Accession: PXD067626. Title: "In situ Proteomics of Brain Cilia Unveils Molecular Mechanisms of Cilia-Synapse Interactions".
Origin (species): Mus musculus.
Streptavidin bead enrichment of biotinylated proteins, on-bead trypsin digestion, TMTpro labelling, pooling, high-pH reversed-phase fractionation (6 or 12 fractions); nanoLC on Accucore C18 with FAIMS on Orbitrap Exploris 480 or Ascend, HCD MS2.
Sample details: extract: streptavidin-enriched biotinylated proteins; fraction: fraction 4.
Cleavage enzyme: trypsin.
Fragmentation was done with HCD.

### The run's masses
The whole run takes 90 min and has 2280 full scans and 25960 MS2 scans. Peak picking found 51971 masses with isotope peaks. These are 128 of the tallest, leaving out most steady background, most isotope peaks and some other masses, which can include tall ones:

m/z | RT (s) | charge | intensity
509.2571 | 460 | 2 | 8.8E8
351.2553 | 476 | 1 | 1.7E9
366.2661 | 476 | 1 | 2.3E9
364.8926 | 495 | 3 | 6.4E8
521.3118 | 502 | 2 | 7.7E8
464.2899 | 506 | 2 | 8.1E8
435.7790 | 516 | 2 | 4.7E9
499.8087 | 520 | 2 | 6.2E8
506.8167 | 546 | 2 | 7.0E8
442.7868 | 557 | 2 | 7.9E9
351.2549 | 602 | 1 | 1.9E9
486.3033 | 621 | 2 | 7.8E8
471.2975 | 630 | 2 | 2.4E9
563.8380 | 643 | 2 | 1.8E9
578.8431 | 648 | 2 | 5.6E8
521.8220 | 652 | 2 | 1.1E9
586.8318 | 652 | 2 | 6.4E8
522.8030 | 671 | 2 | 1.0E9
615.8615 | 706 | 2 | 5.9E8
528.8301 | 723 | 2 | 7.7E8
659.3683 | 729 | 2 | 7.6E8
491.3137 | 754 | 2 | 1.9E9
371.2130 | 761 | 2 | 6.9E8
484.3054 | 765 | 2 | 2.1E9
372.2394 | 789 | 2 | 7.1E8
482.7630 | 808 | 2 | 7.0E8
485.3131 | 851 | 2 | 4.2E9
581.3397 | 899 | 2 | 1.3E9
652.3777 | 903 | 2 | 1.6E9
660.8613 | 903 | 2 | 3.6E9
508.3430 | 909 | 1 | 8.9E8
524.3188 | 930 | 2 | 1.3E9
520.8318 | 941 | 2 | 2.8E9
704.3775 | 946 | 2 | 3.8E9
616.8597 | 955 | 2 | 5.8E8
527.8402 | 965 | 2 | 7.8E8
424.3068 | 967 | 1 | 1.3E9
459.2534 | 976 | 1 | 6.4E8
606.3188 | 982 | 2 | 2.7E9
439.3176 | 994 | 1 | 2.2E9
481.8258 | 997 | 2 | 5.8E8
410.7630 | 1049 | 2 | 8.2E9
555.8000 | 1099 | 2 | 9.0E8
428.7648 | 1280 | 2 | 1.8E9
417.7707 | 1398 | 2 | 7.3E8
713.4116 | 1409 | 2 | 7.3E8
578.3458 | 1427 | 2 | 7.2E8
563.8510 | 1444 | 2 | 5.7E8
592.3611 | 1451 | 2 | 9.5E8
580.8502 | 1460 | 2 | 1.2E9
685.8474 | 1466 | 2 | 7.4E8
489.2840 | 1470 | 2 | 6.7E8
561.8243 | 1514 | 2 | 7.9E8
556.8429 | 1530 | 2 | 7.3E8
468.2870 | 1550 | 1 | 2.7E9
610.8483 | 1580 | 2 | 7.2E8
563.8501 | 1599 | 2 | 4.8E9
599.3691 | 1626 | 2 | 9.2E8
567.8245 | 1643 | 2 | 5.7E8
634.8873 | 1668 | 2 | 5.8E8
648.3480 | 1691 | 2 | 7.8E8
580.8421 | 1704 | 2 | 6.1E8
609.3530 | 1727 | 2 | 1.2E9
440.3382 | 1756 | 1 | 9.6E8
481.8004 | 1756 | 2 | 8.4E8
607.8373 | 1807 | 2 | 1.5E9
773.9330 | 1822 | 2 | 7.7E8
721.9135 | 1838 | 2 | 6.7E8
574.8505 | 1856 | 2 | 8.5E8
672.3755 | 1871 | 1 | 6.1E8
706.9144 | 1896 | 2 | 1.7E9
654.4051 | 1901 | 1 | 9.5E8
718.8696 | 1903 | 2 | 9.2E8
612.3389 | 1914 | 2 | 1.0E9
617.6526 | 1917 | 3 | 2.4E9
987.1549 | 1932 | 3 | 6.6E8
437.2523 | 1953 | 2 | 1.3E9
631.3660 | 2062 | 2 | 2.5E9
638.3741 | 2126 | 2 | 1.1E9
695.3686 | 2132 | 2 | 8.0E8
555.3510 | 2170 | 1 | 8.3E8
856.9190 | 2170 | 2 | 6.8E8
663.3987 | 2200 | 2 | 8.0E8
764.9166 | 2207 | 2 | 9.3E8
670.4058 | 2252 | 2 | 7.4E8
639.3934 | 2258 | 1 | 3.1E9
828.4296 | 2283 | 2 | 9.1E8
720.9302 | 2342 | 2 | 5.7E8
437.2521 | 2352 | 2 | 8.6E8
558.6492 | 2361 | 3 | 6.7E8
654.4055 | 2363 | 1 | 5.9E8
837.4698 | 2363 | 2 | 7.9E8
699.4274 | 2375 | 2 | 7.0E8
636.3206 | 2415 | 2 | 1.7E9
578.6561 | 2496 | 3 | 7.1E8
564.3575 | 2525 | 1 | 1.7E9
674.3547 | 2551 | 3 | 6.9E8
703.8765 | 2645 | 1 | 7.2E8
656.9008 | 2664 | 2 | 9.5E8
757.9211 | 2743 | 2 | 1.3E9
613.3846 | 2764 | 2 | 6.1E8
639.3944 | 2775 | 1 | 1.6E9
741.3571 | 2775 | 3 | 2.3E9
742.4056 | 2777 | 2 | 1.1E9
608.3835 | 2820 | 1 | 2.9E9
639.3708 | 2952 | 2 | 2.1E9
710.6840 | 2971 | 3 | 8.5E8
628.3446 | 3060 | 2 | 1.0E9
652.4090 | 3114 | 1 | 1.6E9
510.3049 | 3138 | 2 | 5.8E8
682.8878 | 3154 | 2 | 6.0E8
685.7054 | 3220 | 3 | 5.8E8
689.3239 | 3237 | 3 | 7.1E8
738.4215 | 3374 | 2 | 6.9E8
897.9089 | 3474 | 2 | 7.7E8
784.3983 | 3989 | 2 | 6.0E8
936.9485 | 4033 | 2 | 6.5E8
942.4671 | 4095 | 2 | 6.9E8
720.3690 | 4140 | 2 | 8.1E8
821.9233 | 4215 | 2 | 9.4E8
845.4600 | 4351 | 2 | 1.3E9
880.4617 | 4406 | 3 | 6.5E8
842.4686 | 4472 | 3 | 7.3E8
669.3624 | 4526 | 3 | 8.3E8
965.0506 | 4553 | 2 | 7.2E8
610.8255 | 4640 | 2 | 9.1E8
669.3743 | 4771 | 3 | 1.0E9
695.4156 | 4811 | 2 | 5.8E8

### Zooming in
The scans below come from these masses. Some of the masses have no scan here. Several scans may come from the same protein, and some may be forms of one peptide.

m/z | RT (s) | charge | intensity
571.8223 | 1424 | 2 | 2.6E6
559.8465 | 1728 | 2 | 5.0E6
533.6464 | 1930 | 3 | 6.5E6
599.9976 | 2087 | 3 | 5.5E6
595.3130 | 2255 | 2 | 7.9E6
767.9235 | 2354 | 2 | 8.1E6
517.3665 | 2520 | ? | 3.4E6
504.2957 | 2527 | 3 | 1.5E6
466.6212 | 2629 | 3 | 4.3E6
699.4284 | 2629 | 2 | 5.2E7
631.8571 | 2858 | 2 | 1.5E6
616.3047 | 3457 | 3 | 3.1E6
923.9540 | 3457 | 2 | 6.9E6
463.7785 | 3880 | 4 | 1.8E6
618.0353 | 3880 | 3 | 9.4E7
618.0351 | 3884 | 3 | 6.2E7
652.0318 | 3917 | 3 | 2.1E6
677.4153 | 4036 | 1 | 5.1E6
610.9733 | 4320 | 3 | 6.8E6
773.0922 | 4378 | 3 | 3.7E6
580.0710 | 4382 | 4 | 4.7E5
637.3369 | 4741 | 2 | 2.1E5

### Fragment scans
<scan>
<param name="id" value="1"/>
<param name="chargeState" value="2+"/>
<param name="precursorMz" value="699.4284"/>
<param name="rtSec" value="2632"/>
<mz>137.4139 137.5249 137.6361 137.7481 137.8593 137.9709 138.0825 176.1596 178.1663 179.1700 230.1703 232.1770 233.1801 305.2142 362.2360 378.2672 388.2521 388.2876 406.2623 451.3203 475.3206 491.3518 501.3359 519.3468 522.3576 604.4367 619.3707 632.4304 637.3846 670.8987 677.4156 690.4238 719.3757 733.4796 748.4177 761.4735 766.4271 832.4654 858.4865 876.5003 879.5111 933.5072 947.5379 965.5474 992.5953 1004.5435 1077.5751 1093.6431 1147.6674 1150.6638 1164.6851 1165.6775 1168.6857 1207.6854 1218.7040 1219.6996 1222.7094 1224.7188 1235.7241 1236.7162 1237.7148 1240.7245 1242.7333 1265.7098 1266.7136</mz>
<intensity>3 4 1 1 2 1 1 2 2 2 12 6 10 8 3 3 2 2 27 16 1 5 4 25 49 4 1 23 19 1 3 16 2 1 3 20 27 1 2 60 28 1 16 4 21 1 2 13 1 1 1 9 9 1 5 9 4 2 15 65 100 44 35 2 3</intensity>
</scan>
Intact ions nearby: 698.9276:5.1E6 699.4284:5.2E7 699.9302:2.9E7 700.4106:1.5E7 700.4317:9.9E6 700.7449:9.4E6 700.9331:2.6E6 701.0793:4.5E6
First choice: [TMTpro]-TIIEDAK[TMTpro] (almost certain, 99%)
Peak labels: 305.2142 = cleaved tag, 378.2672 = a1, 406.2623 = b1, 451.3203 = y1, 491.3518 = a2, 501.3359 = b2-H2O, 519.3468 = b2, 522.3576 = y2, 604.4367 = a3, 619.3707 = y3-H2O, 632.4304 = b3, 637.3846 = y3, 690.4238 = parent-H2O++, 733.4796 = a4, 748.4177 = y4-H2O, 761.4735 = b4, 766.4271 = y4, 858.4865 = b5-H2O, 876.5003 = b5, 879.5111 = y5, 947.5379 = b6, 992.5953 = y6

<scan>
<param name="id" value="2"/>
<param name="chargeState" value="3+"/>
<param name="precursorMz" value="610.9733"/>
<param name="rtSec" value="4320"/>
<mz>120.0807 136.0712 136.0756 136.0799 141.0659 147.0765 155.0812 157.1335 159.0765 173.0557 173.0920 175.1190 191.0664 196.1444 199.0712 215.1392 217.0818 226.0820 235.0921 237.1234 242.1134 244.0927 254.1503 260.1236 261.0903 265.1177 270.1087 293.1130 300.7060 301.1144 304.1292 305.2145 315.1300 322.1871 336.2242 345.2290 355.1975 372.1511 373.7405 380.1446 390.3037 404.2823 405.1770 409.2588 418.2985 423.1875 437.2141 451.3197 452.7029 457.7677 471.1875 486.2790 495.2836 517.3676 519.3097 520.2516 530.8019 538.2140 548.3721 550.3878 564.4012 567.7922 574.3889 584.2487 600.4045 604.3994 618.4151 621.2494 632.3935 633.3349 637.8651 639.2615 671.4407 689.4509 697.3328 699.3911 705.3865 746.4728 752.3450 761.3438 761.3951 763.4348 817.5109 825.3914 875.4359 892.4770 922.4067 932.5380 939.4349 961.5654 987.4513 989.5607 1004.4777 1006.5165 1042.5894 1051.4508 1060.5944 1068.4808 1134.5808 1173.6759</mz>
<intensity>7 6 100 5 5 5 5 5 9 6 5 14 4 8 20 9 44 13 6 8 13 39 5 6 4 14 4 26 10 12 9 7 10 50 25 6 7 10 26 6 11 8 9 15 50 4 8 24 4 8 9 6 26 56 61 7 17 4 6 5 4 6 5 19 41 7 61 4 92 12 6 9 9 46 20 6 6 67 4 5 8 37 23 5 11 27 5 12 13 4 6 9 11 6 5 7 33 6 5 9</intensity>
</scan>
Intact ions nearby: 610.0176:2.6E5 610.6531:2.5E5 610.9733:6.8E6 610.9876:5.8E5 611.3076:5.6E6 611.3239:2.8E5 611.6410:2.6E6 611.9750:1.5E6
First choice: [TMTpro]-VDIMENQIM[Oxidation]DFR (almost certain, 99%)
Peak labels: 120.0807 = imm F, 175.1190 = y1, 305.2145 = cleaved tag, 322.1871 = y2, 372.1511 = internal ENQ, 404.2823 = b1, 437.2141 = y3, 519.3097 = b2, 520.2516 = y4-CH4SO, 584.2487 = y4, 604.3994 = a3, 632.3935 = b3, 633.3349 = y5-CH4SO, 697.3328 = y5, 761.3951 = y6-CH4SO, 763.4348 = b4, 825.3914 = y6, 875.4359 = y7-CH4SO, 892.4770 = b5, 922.4067 = y7-NH3, 939.4349 = y7, 1004.4777 = y8-CH4SO, 1006.5165 = b6, 1051.4508 = y8-NH3, 1068.4808 = y8, 1134.5808 = b7

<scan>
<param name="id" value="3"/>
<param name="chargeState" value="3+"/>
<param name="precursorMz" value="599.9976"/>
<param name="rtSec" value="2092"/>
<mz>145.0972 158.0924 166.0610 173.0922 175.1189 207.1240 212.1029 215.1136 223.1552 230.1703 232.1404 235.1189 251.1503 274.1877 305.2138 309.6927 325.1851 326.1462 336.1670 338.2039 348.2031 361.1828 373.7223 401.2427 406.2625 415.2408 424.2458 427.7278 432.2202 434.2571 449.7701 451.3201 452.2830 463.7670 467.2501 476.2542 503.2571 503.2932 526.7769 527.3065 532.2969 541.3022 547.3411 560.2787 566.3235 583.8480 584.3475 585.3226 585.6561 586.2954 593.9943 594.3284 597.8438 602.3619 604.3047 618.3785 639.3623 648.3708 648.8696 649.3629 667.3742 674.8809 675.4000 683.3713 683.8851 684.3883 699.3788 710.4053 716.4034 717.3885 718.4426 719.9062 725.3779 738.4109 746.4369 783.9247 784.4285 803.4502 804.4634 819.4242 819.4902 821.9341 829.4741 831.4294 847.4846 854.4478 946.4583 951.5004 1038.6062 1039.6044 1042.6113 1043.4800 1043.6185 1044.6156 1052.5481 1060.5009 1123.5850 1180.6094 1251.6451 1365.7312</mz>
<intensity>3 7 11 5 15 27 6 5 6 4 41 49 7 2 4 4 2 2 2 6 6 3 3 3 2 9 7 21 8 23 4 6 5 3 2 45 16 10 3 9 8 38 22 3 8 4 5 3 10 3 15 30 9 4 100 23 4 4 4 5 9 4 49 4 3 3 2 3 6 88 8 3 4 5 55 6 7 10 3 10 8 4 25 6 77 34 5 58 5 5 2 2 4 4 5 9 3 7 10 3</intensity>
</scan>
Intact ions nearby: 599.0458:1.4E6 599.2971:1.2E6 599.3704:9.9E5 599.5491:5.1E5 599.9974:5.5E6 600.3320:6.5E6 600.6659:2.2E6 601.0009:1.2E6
First choice: [TMTpro]-EIAGATPHITAAEGR (almost certain, 99%)
Peak labels: 145.0972 = internal AT-CO, 158.0924 = y1-NH3, 173.0922 = internal AT, 175.1189 = y1, 207.1240 = internal PH-CO, 215.1136 = y2-NH3, 223.1552 = internal HI-CO, 232.1404 = y2, 235.1189 = internal PH, 251.1503 = internal HI, 305.2138 = cleaved tag, 336.1670 = internal TPH, 348.2031 = internal PHI, 361.1828 = y3, 406.2625 = a1, 427.7278 = y8++, 432.2202 = y4, 434.2571 = b1, 467.2501 = y9-H2O++, 476.2542 = y9++, 503.2571 = y5, 526.7769 = y10++, 532.2969 = b8-H2O++, 541.3022 = b8++, 547.3411 = b2, 586.2954 = y6-H2O, 593.9943 = parent-H2O+++, 594.3284 = parent-H2O+++ M+1, 597.8438 = b9++, 604.3047 = y6, 618.3785 = b3, 639.3623 = b10-H2O++, 648.3708 = b10++, 648.8696 = b10++ M+1, 674.8809 = b11-H2O++, 675.4000 = b4, 683.8851 = b11++, 684.3883 = b11++ M+1, 699.3788 = y7-H2O, 710.4053 = b12-H2O++, 717.3885 = y7, 718.4426 = a5, 746.4369 = b5, 783.9247 = b13++, 784.4285 = b13++ M+1, 819.4902 = a6, 829.4741 = b6-H2O, 847.4846 = b6, 854.4478 = y8, 951.5004 = y9, 1052.5481 = y10, 1123.5850 = y11, 1180.6094 = y12, 1251.6451 = y13

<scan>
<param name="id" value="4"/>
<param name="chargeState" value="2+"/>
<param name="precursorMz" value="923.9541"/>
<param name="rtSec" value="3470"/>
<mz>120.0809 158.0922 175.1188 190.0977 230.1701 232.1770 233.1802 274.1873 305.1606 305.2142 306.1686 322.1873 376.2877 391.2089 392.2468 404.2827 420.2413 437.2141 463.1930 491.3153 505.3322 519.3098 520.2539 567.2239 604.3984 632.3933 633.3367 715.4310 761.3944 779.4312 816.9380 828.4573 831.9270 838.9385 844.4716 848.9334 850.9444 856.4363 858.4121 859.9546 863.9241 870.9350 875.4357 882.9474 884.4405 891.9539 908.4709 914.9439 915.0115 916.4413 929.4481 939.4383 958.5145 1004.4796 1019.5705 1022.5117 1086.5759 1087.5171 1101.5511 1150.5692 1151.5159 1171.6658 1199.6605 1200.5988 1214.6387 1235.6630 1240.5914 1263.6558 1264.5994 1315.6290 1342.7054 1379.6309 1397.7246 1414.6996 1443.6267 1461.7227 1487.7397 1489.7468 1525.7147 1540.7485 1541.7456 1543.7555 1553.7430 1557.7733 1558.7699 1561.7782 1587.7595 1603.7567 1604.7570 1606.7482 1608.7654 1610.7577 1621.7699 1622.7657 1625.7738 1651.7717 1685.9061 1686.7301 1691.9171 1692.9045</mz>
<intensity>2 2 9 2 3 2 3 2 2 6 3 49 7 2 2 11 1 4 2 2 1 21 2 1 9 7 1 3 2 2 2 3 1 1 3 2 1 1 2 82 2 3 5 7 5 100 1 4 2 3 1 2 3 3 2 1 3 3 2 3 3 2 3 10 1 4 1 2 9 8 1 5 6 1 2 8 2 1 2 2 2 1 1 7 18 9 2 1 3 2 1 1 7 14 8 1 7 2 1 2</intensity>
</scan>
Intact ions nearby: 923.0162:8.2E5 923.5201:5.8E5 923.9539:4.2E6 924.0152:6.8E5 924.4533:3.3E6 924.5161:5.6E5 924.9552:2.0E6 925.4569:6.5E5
Against scan 2, the neutral mass is about 16.00 Da heavier. Shared peaks include that scan's b1, b2, b3, y1, y2, y3 and y7. Shifted by that mass: that scan's b4 to 779.4312, b5 to 908.4709, b6 to 1022.5117, b7 to 1150.5692.
First choice: [TMTpro]-VDIM[Oxidation]ENQIM[Oxidation]DFR (almost certain, 99%)
Peak labels: 120.0809 = imm F, 158.0922 = y1-NH3, 175.1188 = y1, 305.1606 = y2-NH3, 305.2142 = cleaved tag, 322.1873 = y2, 376.2877 = a1, 404.2827 = b1, 437.2141 = y3, 491.3153 = a2, 519.3098 = b2, 520.2539 = y4-CH4SO, 567.2239 = y4-NH3, 604.3984 = a3, 632.3933 = b3, 633.3367 = y5-CH4SO, 715.4310 = b4-CH4SO, 761.3944 = y6-CH4SO, 779.4312 = b4, 844.4716 = b5-CH4SO, 875.4357 = y7-CH4SO, 891.9539 = parent-CH4SO++, 908.4709 = b5, 914.9439 = parent-H2O++, 939.4383 = y7, 958.5145 = b6-CH4SO, 1004.4796 = y8-CH4SO, 1022.5117 = b6, 1086.5759 = b7-CH4SO, 1150.5692 = b7, 1151.5159 = y9-CH4SO, 1199.6605 = b8-CH4SO, 1235.6630 = a8, 1263.6558 = b8, 1264.5994 = y10-CH4SO, 1379.6309 = y11-CH4SO, 1443.6267 = y11, 1461.7227 = b10-CH4SO, 1525.7147 = b10

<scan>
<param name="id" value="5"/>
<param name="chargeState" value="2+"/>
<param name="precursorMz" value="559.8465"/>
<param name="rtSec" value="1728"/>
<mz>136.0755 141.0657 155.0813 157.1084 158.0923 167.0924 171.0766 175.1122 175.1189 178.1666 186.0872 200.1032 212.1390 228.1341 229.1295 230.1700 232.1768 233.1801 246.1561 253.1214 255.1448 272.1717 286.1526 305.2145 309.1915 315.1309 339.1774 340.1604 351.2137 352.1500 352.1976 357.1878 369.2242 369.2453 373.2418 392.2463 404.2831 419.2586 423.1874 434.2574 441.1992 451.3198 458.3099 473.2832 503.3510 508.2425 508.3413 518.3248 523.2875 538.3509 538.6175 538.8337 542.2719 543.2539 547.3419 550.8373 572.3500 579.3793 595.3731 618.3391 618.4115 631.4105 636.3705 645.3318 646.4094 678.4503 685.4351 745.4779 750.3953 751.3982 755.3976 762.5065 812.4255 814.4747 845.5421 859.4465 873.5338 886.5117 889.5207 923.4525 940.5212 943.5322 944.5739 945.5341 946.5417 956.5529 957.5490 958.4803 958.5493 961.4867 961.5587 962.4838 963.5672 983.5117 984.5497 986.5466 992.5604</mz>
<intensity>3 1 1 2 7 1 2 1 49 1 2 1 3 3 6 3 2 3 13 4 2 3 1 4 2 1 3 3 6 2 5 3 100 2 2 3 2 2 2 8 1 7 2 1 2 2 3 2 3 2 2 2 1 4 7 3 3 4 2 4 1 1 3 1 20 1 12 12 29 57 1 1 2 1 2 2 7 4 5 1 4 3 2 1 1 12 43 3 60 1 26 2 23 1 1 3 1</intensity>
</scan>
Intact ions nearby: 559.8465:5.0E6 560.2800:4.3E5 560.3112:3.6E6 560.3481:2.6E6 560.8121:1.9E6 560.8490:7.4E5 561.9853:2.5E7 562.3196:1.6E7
First choice: [TMTpro]-ELVVQAR (almost certain, 99%)
Peak labels: 157.1084 = y1-H2O, 158.0923 = y1-NH3, 175.1189 = y1, 229.1295 = y2-NH3, 246.1561 = y2, 305.2145 = cleaved tag, 357.1878 = y3-NH3, 434.2574 = b1, 473.2832 = y4, 547.3419 = b2, 550.8373 = parent-H2O++, 572.3500 = y5, 618.4115 = a3, 646.4094 = b3, 685.4351 = y6, 745.4779 = b4, 845.5421 = a5, 873.5338 = b5, 944.5739 = b6

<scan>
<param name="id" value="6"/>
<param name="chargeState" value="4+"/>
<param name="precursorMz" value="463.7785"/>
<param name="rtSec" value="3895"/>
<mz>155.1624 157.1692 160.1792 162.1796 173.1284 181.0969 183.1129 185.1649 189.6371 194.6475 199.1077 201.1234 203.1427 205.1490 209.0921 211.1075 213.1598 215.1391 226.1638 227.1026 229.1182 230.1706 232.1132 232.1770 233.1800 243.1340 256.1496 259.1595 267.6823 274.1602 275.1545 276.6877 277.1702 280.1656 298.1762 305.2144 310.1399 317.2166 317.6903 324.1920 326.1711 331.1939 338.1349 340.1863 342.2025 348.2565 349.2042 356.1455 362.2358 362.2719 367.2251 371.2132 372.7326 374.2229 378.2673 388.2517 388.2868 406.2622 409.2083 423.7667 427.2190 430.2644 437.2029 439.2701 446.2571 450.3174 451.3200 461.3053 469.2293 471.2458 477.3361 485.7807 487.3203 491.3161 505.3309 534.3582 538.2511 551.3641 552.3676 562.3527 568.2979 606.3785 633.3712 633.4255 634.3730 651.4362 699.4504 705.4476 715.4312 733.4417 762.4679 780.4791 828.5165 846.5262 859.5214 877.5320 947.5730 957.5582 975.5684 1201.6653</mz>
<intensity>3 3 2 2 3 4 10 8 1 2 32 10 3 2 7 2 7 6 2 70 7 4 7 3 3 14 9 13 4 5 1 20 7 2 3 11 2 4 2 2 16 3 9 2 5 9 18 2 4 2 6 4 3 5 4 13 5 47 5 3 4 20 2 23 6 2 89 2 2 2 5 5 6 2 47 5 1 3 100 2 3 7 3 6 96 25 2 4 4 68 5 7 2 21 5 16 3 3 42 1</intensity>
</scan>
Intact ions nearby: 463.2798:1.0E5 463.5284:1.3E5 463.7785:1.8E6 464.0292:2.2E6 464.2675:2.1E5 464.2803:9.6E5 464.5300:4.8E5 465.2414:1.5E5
First choice: [TMTpro]-TVEVLEPEVTK[TMTpro] (almost certain, 99%)
Peak labels: 173.1284 = internal VT-CO, 183.1129 = internal VT-H2O, 185.1649 = internal VL-CO, 199.1077 = internal EP-CO, 201.1234 = internal VT, 209.0921 = internal EP-H2O, 211.1075 = internal VE-H2O, 213.1598 = internal VL, 215.1391 = internal LE-CO, 226.1638 = y1++, 227.1026 = internal EP, 229.1182 = internal VE, 243.1340 = internal LE, 267.6823 = y2-H2O++, 276.6877 = y2++, 305.2144 = cleaved tag, 317.2166 = y3-H2O++, 324.1920 = internal EVL-H2O, 326.1711 = internal PEV, 338.1349 = internal EPE-H2O, 340.1863 = internal LEP, 342.2025 = internal EVL, 356.1455 = internal EPE, 378.2673 = a1, 406.2622 = b1, 427.2190 = internal PEVT, 430.2644 = y5-H2O++, 439.2701 = y5++, 451.3200 = y1, 469.2293 = internal LEPE, 471.2458 = internal EVLE, 477.3361 = a2, 487.3203 = b2-H2O, 505.3309 = b2, 534.3582 = y2-H2O, 552.3676 = y2, 606.3785 = a3, 633.4255 = y3-H2O, 634.3730 = b3, 651.4362 = y3, 705.4476 = a4, 715.4312 = b4-H2O, 733.4417 = b4, 762.4679 = y4-H2O, 780.4791 = y4, 828.5165 = b5-H2O, 846.5262 = b5, 859.5214 = y5-H2O, 877.5320 = y5, 947.5730 = a6, 957.5582 = b6-H2O, 975.5684 = b6, 1201.6653 = b8

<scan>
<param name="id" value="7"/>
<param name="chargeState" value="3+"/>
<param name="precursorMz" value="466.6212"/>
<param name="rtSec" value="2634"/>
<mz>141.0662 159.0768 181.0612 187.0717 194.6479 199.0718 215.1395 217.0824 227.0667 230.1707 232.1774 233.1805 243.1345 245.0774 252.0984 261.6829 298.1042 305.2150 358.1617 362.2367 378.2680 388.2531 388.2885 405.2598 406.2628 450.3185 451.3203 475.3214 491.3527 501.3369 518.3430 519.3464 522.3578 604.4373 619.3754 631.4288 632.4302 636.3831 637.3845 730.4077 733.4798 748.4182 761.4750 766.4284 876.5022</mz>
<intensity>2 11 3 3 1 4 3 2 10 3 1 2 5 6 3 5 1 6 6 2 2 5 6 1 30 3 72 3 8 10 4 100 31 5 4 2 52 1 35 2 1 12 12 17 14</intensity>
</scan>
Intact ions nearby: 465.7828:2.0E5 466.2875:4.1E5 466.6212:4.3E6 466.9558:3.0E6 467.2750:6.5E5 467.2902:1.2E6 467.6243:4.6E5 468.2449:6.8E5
The same neutral mass as scan 1, in a different charge state and at about the same time. Recurring here: scan 1's b2, b3, b4, b5, y1, y2, y3 and y4.
First choice: [TMTpro]-TIIEDAK[TMTpro] (almost certain, 99%)
Peak labels: 159.0768 = internal DA-CO, 187.0717 = internal DA, 215.1395 = internal IE-CO, 217.0824 = internal ED-CO, 227.0667 = internal ED-H2O, 243.1345 = internal IE, 245.0774 = internal ED, 261.6829 = y2++, 305.2150 = cleaved tag, 358.1617 = internal IED, 378.2680 = a1, 406.2628 = b1, 451.3203 = y1, 491.3527 = a2, 501.3369 = b2-H2O, 519.3464 = b2, 522.3578 = y2, 604.4373 = a3, 619.3754 = y3-H2O, 632.4302 = b3, 637.3845 = y3, 733.4798 = a4, 748.4182 = y4-H2O, 761.4750 = b4, 766.4284 = y4, 876.5022 = b5

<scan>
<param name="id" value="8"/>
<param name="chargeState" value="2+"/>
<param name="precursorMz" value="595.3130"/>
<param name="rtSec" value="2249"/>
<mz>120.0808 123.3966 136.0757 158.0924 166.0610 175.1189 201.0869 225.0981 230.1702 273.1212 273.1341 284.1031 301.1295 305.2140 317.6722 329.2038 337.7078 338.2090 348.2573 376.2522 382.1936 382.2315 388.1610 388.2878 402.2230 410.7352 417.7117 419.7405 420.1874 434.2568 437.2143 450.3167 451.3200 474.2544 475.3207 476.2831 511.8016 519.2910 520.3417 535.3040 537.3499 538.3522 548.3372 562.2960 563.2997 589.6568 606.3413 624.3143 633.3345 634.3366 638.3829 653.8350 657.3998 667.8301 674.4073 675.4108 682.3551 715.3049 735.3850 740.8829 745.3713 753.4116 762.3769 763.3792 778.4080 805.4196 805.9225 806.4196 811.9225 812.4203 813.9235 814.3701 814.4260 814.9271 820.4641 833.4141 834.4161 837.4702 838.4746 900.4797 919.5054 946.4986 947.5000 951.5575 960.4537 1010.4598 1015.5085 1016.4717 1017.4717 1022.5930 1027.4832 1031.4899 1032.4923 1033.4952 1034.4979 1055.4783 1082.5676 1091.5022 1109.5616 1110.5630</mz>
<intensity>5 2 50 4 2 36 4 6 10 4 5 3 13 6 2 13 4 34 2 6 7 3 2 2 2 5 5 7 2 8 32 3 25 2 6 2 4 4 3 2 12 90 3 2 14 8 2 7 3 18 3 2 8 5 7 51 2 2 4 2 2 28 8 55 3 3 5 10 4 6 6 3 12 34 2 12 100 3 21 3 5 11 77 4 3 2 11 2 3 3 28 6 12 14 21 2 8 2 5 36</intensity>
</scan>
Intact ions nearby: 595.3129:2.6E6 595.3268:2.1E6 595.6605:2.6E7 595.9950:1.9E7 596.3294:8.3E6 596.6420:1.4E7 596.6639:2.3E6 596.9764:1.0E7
First choice: [TMTpro]-AVYDFDR (almost certain, 98%)
Peak labels: 120.0808 = imm F, 136.0757 = imm Y, 158.0924 = y1-NH3, 175.1189 = y1, 273.1212 = y2-NH3, 305.2140 = cleaved tag, 348.2573 = a1, 376.2522 = b1, 420.1874 = y3-NH3, 437.2143 = y3, 475.3207 = b2, 638.3829 = b3, 715.3049 = y5, 753.4116 = b4, 814.3701 = y6, 900.4797 = b5, 1015.5085 = b6

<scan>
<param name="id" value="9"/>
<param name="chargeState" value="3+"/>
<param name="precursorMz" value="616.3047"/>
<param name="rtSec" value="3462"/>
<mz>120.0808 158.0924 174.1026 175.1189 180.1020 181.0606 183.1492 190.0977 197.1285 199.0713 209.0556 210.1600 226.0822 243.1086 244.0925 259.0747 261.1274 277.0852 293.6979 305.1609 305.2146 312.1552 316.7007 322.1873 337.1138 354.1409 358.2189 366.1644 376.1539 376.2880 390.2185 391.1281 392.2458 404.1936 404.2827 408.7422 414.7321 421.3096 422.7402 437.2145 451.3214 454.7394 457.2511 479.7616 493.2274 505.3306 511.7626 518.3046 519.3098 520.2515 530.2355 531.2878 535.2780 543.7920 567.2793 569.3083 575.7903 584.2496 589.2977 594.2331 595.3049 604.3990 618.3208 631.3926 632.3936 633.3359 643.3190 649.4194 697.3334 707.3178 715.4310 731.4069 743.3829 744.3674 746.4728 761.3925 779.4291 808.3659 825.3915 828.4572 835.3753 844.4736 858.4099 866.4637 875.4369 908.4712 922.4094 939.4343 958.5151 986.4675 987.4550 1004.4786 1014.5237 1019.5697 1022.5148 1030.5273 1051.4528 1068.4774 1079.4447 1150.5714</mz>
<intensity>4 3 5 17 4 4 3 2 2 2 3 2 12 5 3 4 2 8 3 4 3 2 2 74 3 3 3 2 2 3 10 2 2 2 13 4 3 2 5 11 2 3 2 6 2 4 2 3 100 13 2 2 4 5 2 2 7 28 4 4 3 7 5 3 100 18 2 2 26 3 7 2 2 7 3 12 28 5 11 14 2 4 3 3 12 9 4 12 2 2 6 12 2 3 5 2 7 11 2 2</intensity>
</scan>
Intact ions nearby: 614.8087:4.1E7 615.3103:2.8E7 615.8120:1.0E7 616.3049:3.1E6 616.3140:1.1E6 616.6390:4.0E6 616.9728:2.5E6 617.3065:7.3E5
The same neutral mass as scan 4, at another charge and at about the same time. Recurring here: that scan's b4, b5, b6, b7, y1, y2, y3 and y7.
First choice: [TMTpro]-VDIM[Oxidation]ENQIM[Oxidation]DFR (almost certain, 99%)
Peak labels: 120.0808 = imm F, 158.0924 = y1-NH3, 175.1189 = y1, 226.0822 = internal EN-H2O, 243.1086 = internal NQ, 244.0925 = internal EN, 259.0747 = internal M[Oxidation]E-H2O, 261.1274 = internal IM[Oxidation], 277.0852 = internal M[Oxidation]E, 305.1609 = y2-NH3, 305.2146 = cleaved tag, 322.1873 = y2, 376.1539 = internal DIM[Oxidation], 376.2880 = a1, 391.1281 = internal M[Oxidation]EN, 404.1936 = y6-H2O++, 404.2827 = b1, 437.2145 = y3, 519.3098 = b2, 520.2515 = y4-CH4SO, 584.2496 = y4, 604.3990 = a3, 632.3936 = b3, 633.3359 = y5-CH4SO, 697.3334 = y5, 715.4310 = b4-CH4SO, 761.3925 = y6-CH4SO, 779.4291 = b4, 808.3659 = y6-NH3, 825.3915 = y6, 844.4736 = b5-CH4SO, 875.4369 = y7-CH4SO, 908.4712 = b5, 922.4094 = y7-NH3, 939.4343 = y7, 958.5151 = b6-CH4SO, 1004.4786 = y8-CH4SO, 1022.5148 = b6, 1051.4528 = y8-NH3, 1068.4774 = y8, 1150.5714 = b7

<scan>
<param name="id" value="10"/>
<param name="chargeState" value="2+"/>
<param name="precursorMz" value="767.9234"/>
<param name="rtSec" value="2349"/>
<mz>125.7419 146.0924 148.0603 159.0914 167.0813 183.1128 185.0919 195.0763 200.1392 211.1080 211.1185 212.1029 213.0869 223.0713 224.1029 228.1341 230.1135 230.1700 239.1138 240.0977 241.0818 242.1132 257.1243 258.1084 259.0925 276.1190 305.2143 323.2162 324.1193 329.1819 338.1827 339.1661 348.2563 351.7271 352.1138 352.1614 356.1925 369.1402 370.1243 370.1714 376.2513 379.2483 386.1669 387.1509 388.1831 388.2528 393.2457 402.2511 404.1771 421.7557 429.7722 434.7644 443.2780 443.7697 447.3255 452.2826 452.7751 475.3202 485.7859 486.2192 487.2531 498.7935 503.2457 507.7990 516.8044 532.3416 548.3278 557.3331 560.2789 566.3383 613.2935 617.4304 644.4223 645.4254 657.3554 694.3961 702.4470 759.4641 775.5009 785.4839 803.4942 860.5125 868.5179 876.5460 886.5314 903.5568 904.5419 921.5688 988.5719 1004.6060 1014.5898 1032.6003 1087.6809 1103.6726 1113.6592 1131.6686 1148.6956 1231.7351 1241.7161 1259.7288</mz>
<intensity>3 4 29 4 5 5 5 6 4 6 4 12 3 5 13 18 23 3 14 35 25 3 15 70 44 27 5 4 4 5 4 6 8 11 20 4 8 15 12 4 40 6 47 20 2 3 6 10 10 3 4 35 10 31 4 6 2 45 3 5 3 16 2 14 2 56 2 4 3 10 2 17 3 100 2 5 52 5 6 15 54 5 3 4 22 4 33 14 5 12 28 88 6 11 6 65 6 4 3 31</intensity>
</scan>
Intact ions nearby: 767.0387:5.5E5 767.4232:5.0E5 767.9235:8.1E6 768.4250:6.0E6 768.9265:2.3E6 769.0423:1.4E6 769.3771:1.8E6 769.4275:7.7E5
First choice: [TMTpro]-AVGIGTTQVQQE (almost certain, 99%)
Peak labels: 148.0603 = y1, 200.1392 = internal QV-CO, 212.1029 = internal TQ-H2O, 228.1341 = internal QV, 230.1135 = internal TQ, 257.1243 = internal QQ, 258.1084 = y2-H2O, 259.0925 = y2-NH3, 276.1190 = y2, 305.2143 = cleaved tag, 329.1819 = internal TQV, 348.2563 = a1, 356.1925 = internal QVQ, 376.2513 = b1, 386.1669 = y3-H2O, 387.1509 = y3-NH3, 388.1831 = internal GTTQ, 404.1771 = y3, 447.3255 = a2, 475.3202 = b2, 486.2192 = y4-NH3, 503.2457 = y4, 532.3416 = b3, 613.2935 = y5-H2O, 617.4304 = a4, 645.4254 = b4, 702.4470 = b5, 775.5009 = a6, 785.4839 = b6-H2O, 803.4942 = b6, 876.5460 = a7, 886.5314 = b7-H2O, 904.5419 = b7, 1004.6060 = a8, 1014.5898 = b8-H2O, 1032.6003 = b8, 1103.6726 = a9, 1113.6592 = b9-H2O, 1131.6686 = b9, 1231.7351 = a10, 1241.7161 = b10-H2O, 1259.7288 = b10

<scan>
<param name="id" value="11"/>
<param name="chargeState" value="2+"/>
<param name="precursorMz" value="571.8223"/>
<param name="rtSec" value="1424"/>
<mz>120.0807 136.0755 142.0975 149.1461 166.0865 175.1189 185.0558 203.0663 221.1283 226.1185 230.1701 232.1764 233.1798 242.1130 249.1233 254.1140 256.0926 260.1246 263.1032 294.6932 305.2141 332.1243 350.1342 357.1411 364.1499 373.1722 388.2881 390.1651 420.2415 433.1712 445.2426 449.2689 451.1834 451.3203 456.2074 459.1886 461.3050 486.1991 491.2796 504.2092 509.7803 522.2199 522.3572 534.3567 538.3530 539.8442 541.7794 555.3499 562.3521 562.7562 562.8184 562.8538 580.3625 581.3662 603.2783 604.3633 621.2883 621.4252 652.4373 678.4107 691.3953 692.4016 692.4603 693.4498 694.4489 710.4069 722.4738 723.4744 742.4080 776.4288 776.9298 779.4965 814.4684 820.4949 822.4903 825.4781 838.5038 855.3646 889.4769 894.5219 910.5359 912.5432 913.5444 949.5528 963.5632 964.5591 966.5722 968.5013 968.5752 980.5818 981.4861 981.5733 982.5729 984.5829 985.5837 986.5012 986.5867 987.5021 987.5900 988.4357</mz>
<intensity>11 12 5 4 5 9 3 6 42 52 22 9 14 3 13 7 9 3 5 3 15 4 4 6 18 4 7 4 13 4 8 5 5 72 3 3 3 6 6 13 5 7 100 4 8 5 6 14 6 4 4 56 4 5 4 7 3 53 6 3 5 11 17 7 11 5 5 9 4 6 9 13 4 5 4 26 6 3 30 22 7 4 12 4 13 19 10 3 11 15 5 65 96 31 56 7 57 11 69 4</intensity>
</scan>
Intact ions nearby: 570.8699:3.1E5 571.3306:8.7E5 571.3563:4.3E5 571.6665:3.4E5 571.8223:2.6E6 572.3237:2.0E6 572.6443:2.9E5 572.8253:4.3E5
First choice: TFDSAVAK[TMTpro] (almost certain, 99%)
Peak labels: 120.0807 = imm F, 221.1283 = a2, 249.1233 = b2, 305.2141 = cleaved tag, 332.1243 = internal FDS-H2O, 350.1342 = internal FDS, 364.1499 = b3, 373.1722 = internal DSAV, 433.1712 = b4-H2O, 451.1834 = b4, 451.3203 = y1, 504.2092 = b5-H2O, 522.2199 = b5, 522.3572 = y2, 562.8184 = parent-H2O++, 603.2783 = b6-H2O, 621.2883 = b6, 621.4252 = y3, 692.4603 = y4, 779.4965 = y5, 894.5219 = y6

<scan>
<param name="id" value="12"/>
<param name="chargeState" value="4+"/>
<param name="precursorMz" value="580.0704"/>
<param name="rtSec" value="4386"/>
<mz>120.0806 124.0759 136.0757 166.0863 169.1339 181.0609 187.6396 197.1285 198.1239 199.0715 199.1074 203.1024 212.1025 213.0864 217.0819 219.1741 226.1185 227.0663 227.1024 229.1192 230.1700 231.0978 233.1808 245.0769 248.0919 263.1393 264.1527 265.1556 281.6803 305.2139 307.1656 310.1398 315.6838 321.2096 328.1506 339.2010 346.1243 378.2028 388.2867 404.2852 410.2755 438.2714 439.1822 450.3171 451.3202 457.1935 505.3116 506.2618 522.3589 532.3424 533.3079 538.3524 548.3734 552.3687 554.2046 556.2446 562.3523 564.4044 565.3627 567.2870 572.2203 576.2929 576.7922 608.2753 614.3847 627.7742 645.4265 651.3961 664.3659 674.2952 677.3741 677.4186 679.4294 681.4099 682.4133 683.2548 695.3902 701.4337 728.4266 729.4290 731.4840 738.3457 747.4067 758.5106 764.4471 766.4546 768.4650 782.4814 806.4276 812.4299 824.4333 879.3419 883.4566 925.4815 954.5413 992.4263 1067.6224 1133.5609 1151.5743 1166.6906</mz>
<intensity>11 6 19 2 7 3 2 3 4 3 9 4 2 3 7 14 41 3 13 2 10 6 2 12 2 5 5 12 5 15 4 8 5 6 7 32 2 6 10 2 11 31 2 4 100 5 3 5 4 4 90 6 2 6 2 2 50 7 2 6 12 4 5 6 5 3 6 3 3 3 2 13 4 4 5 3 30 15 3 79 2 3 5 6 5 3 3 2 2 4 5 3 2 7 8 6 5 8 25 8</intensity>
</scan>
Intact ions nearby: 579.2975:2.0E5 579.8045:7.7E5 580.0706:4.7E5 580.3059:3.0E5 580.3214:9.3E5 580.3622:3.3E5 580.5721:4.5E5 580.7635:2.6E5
First choice: [TMTpro]-PMPVPQLVPETEDEK[TMTpro] (almost certain, 99%)
Peak labels: 169.1339 = internal PV-CO, 197.1285 = internal PV, 198.1239 = internal PQ-CO, 199.1074 = internal PE-CO, 203.1024 = internal ET-CO, 213.0864 = internal ET-H2O, 217.0819 = internal ED-CO, 226.1185 = internal PQ, 227.0663 = internal ED-H2O, 227.1024 = internal PE, 231.0978 = internal ET, 245.0769 = internal ED, 281.6803 = y2-H2O++, 305.2139 = cleaved tag, 310.1398 = internal PET-H2O, 328.1506 = internal PET, 339.2010 = internal PQL, 346.1243 = internal TED, 438.2714 = internal VPQL, 451.3202 = y1, 457.1935 = internal PETE, 505.3116 = a2, 533.3079 = b2, 562.3523 = y2-H2O, 567.2870 = y7-H2O++, 572.2203 = internal PETED, 576.2929 = y7++, 576.7922 = y7++ M+1, 664.3659 = internal PQLVPE, 677.3741 = y3-H2O, 695.3902 = y3, 701.4337 = a4, 729.4290 = b4, 806.4276 = y4-H2O, 824.4333 = y4, 925.4815 = y5, 954.5413 = b6, 1067.6224 = b7, 1133.5609 = y7-H2O, 1151.5743 = y7, 1166.6906 = b8

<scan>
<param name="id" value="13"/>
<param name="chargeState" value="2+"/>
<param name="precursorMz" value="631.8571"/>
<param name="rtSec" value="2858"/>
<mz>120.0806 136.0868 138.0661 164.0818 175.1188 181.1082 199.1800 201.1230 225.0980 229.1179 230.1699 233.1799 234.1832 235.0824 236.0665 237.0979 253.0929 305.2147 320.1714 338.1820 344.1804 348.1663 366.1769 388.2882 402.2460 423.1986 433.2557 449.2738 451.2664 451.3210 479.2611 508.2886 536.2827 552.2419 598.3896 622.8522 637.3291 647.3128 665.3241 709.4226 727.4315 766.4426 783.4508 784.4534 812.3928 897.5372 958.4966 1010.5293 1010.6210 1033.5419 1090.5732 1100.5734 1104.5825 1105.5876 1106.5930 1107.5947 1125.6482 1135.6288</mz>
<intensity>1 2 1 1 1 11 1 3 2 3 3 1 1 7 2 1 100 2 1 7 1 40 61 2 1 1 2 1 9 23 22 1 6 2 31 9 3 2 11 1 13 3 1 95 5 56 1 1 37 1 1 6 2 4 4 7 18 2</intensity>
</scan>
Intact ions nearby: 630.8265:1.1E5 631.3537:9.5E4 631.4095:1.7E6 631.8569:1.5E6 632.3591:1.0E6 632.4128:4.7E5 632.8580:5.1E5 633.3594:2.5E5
First choice: HDIIGEFK[TMTpro] (almost certain, 99%)
Peak labels: 120.0806 = imm F, 201.1230 = internal DI-CO, 225.0980 = a2, 229.1179 = internal DI, 235.0824 = b2-H2O, 253.0929 = b2, 305.2147 = cleaved tag, 338.1820 = a3, 348.1663 = b3-H2O, 366.1769 = b3, 449.2738 = y5++, 451.2664 = a4, 451.3210 = y1, 479.2611 = b4, 508.2886 = a5, 536.2827 = b5, 598.3896 = y2, 622.8522 = parent-H2O++, 637.3291 = a6, 647.3128 = b6-H2O, 665.3241 = b6, 709.4226 = y3-H2O, 727.4315 = y3, 766.4426 = y4-H2O, 784.4534 = y4, 812.3928 = b7, 897.5372 = y5, 1010.6210 = y6, 1125.6482 = y7

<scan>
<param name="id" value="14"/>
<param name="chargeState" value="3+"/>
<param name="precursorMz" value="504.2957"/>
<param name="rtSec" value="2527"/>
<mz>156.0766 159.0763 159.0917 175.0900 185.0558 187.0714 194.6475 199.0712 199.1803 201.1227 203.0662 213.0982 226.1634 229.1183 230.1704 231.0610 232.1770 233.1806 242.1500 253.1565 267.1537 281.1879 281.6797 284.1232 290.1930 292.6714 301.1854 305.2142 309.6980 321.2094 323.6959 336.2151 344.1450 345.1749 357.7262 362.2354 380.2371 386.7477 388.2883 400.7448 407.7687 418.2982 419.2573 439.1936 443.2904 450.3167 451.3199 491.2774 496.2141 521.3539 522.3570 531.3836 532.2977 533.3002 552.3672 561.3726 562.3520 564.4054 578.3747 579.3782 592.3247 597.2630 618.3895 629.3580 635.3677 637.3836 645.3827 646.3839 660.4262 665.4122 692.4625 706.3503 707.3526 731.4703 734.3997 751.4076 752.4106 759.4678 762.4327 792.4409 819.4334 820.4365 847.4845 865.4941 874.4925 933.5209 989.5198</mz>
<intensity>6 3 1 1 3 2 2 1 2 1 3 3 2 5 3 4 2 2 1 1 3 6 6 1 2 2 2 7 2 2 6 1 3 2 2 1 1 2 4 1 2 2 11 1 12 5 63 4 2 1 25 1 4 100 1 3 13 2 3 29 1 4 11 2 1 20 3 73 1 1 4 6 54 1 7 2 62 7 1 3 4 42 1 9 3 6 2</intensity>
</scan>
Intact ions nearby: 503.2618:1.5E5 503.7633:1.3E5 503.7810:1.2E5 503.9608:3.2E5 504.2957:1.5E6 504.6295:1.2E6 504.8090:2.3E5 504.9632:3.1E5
First choice: [TMTpro]-NNLIDDAK[TMTpro] (almost certain, 99%)
Peak labels: 159.0763 = internal DA-CO, 187.0714 = internal DA, 201.1227 = internal ID-CO, 203.0662 = internal DD-CO, 226.1634 = y1++, 229.1183 = internal ID, 231.0610 = internal DD, 305.2142 = cleaved tag, 344.1450 = internal IDD, 419.2573 = b1, 451.3199 = y1, 522.3570 = y2, 533.3002 = b2, 618.3895 = a3, 629.3580 = b3-NH3, 637.3836 = y3, 646.3839 = b3, 731.4703 = a4, 734.3997 = y4-H2O, 752.4106 = y4, 759.4678 = b4, 847.4845 = y5-H2O, 865.4941 = y5, 874.4925 = b5, 989.5198 = b6
Another precursor seems to contribute: [TMTpro]-GETDLIQK[TMTpro] [z=3] - 491.2774 = b2, 579.3782 = y2, 592.3247 = b3, 692.4625 = y3, 707.3526 = b4, 820.4365 = b5, 933.5209 = b6

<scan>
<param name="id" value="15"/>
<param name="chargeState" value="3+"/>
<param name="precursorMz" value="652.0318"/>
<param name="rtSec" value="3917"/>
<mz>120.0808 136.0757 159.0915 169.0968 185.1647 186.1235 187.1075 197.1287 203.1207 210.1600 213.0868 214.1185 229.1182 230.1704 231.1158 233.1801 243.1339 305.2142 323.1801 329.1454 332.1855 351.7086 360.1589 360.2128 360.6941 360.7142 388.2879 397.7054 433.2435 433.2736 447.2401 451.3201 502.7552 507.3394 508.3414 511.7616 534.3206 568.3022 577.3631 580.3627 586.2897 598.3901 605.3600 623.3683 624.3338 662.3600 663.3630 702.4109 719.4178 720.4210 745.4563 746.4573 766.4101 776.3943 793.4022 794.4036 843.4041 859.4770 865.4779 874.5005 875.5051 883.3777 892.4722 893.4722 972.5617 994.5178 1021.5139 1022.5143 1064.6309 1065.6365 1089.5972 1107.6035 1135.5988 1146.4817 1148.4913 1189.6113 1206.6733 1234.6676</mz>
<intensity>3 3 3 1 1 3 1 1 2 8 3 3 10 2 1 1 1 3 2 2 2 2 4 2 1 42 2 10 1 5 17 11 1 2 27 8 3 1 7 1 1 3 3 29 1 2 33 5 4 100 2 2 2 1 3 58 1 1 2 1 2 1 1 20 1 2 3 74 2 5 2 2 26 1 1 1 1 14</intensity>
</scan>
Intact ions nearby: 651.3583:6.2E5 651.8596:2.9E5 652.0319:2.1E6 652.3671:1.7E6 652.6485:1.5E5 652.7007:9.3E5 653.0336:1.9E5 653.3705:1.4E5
First choice: [TMTpro]-QTEMVELVPN[Deamidated]GK[TMTpro] (almost certain, 99%)
Peak labels: 197.1287 = internal VP, 203.1207 = internal MV-CO, 213.0868 = internal PN[Deamidated], 229.1182 = internal VE, 231.1158 = internal MV, 243.1339 = internal EL, 305.2142 = cleaved tag, 360.1589 = internal EMV, 360.7142 = y4++, 433.2736 = b1, 451.3201 = y1, 508.3414 = y2, 534.3206 = b2, 605.3600 = y3-H2O, 623.3683 = y3, 663.3630 = b3, 702.4109 = y4-H2O, 720.4210 = y4, 766.4101 = a4, 776.3943 = b4-H2O, 794.4036 = b4, 865.4779 = a5, 893.4722 = b5, 994.5178 = a6, 1022.5143 = b6, 1107.6035 = a7, 1135.5988 = b7, 1206.6733 = a8, 1234.6676 = b8

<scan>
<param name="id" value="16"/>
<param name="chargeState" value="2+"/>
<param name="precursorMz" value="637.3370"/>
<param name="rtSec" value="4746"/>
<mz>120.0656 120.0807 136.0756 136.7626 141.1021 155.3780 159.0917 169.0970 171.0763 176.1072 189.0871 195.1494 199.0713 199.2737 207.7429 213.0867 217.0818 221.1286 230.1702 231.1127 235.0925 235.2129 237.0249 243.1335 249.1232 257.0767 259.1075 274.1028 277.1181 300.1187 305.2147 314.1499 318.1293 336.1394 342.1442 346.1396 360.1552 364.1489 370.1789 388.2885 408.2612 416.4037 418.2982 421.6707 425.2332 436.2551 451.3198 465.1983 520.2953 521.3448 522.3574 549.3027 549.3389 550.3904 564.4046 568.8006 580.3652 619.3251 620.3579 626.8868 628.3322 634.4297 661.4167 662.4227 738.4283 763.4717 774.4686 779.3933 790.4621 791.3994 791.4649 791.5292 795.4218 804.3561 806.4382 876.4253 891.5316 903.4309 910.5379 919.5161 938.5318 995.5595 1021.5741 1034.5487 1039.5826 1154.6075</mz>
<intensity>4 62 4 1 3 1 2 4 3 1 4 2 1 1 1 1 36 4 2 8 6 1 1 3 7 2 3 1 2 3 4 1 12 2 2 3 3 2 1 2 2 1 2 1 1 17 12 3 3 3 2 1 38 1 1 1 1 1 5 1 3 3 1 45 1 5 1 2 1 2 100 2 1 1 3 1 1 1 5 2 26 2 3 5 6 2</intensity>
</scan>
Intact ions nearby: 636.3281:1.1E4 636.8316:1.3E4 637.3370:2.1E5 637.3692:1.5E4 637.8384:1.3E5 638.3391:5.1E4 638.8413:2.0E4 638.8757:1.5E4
First choice: [TMTpro]-MLLEFTDT (almost certain, 99%)
Peak labels: 120.0656 = y1, 120.0807 = imm F, 217.0818 = y2-H2O, 221.1286 = internal FT-CO, 231.1127 = internal FT-H2O, 235.0925 = y2, 243.1335 = internal LE, 249.1232 = internal FT, 259.1075 = internal EF-H2O, 277.1181 = internal EF, 305.2147 = cleaved tag, 318.1293 = y3-H2O, 336.1394 = y3, 346.1396 = internal FTD-H2O, 364.1489 = internal FTD, 408.2612 = a1, 436.2551 = b1, 465.1983 = y4-H2O, 521.3448 = a2, 549.3389 = b2, 628.3322 = parent-H2O++, 634.4297 = a3, 662.4227 = b3, 763.4717 = a4, 791.4649 = b4, 910.5379 = a5, 938.5318 = b5, 1021.5741 = b6-H2O, 1039.5826 = b6, 1154.6075 = b7

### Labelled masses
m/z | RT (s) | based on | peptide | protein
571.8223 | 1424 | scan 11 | TFDSAVAK[TMTpro] | Immt
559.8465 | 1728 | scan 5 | [TMTpro]-ELVVQAR | Immt (or a close relative)
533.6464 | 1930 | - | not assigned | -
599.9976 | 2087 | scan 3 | [TMTpro]-EIAGATPHITAAEGR | Immt
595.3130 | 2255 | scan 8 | [TMTpro]-AVYDFDR | Syt1 (or a close relative)
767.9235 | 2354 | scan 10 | [TMTpro]-AVGIGTTQVQQE | Immt
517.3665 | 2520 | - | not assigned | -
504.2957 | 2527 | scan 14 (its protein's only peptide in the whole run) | [TMTpro]-NNLIDDAK[TMTpro] | Nudt7 (rests on one peptide)
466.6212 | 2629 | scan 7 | [TMTpro]-TIIEDAK[TMTpro] | Immt
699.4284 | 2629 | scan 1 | [TMTpro]-TIIEDAK[TMTpro] | Immt
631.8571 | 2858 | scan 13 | HDIIGEFK[TMTpro] | Syt1
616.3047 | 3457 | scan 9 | [TMTpro]-VDIM[Oxidation]ENQIM[Oxidation]DFR | Gstm5
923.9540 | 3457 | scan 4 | [TMTpro]-VDIM[Oxidation]ENQIM[Oxidation]DFR | Gstm5
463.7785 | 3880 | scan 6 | [TMTpro]-TVEVLEPEVTK[TMTpro] | Cyfip2 (or a close relative)
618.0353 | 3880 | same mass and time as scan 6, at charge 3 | [TMTpro]-TVEVLEPEVTK[TMTpro] | Cyfip2 (or a close relative)
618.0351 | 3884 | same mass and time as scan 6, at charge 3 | [TMTpro]-TVEVLEPEVTK[TMTpro] | Cyfip2 (or a close relative)
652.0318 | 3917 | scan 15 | [TMTpro]-QTEMVELVPN[Deamidated]GK[TMTpro] | Slc38a3
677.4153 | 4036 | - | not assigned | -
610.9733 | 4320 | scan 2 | [TMTpro]-VDIMENQIM[Oxidation]DFR | Gstm5
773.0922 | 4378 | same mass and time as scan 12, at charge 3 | [TMTpro]-PMPVPQLVPETEDEK[TMTpro] | Acot7
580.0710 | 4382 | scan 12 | [TMTpro]-PMPVPQLVPETEDEK[TMTpro] | Acot7
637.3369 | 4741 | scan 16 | [TMTpro]-MLLEFTDT | Gstm5

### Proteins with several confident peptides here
- Scans 1, 3, 5, 7, 10 and 11: 5 peptides of MICOS complex subunit Mic60 (Immt, Q8CAQ8). These scans cover residues 306-312, 315-329, 359-365, 443-450 and 746-757 of its 757 residues. 1 of the peptides could also come from a close relative.
- Scans 2, 4, 9 and 16: 2 peptides of Glutathione S-transferase Mu 5 (Gstm5, P48774). These scans cover residues 22-29 and 100-111 of its 224 residues.
- Scans 8 and 13: 2 peptides of Synaptotagmin-1 (Syt1, P46096). These scans cover residues 227-233 and 237-244 of its 421 residues. 1 of the peptides could also come from a close relative.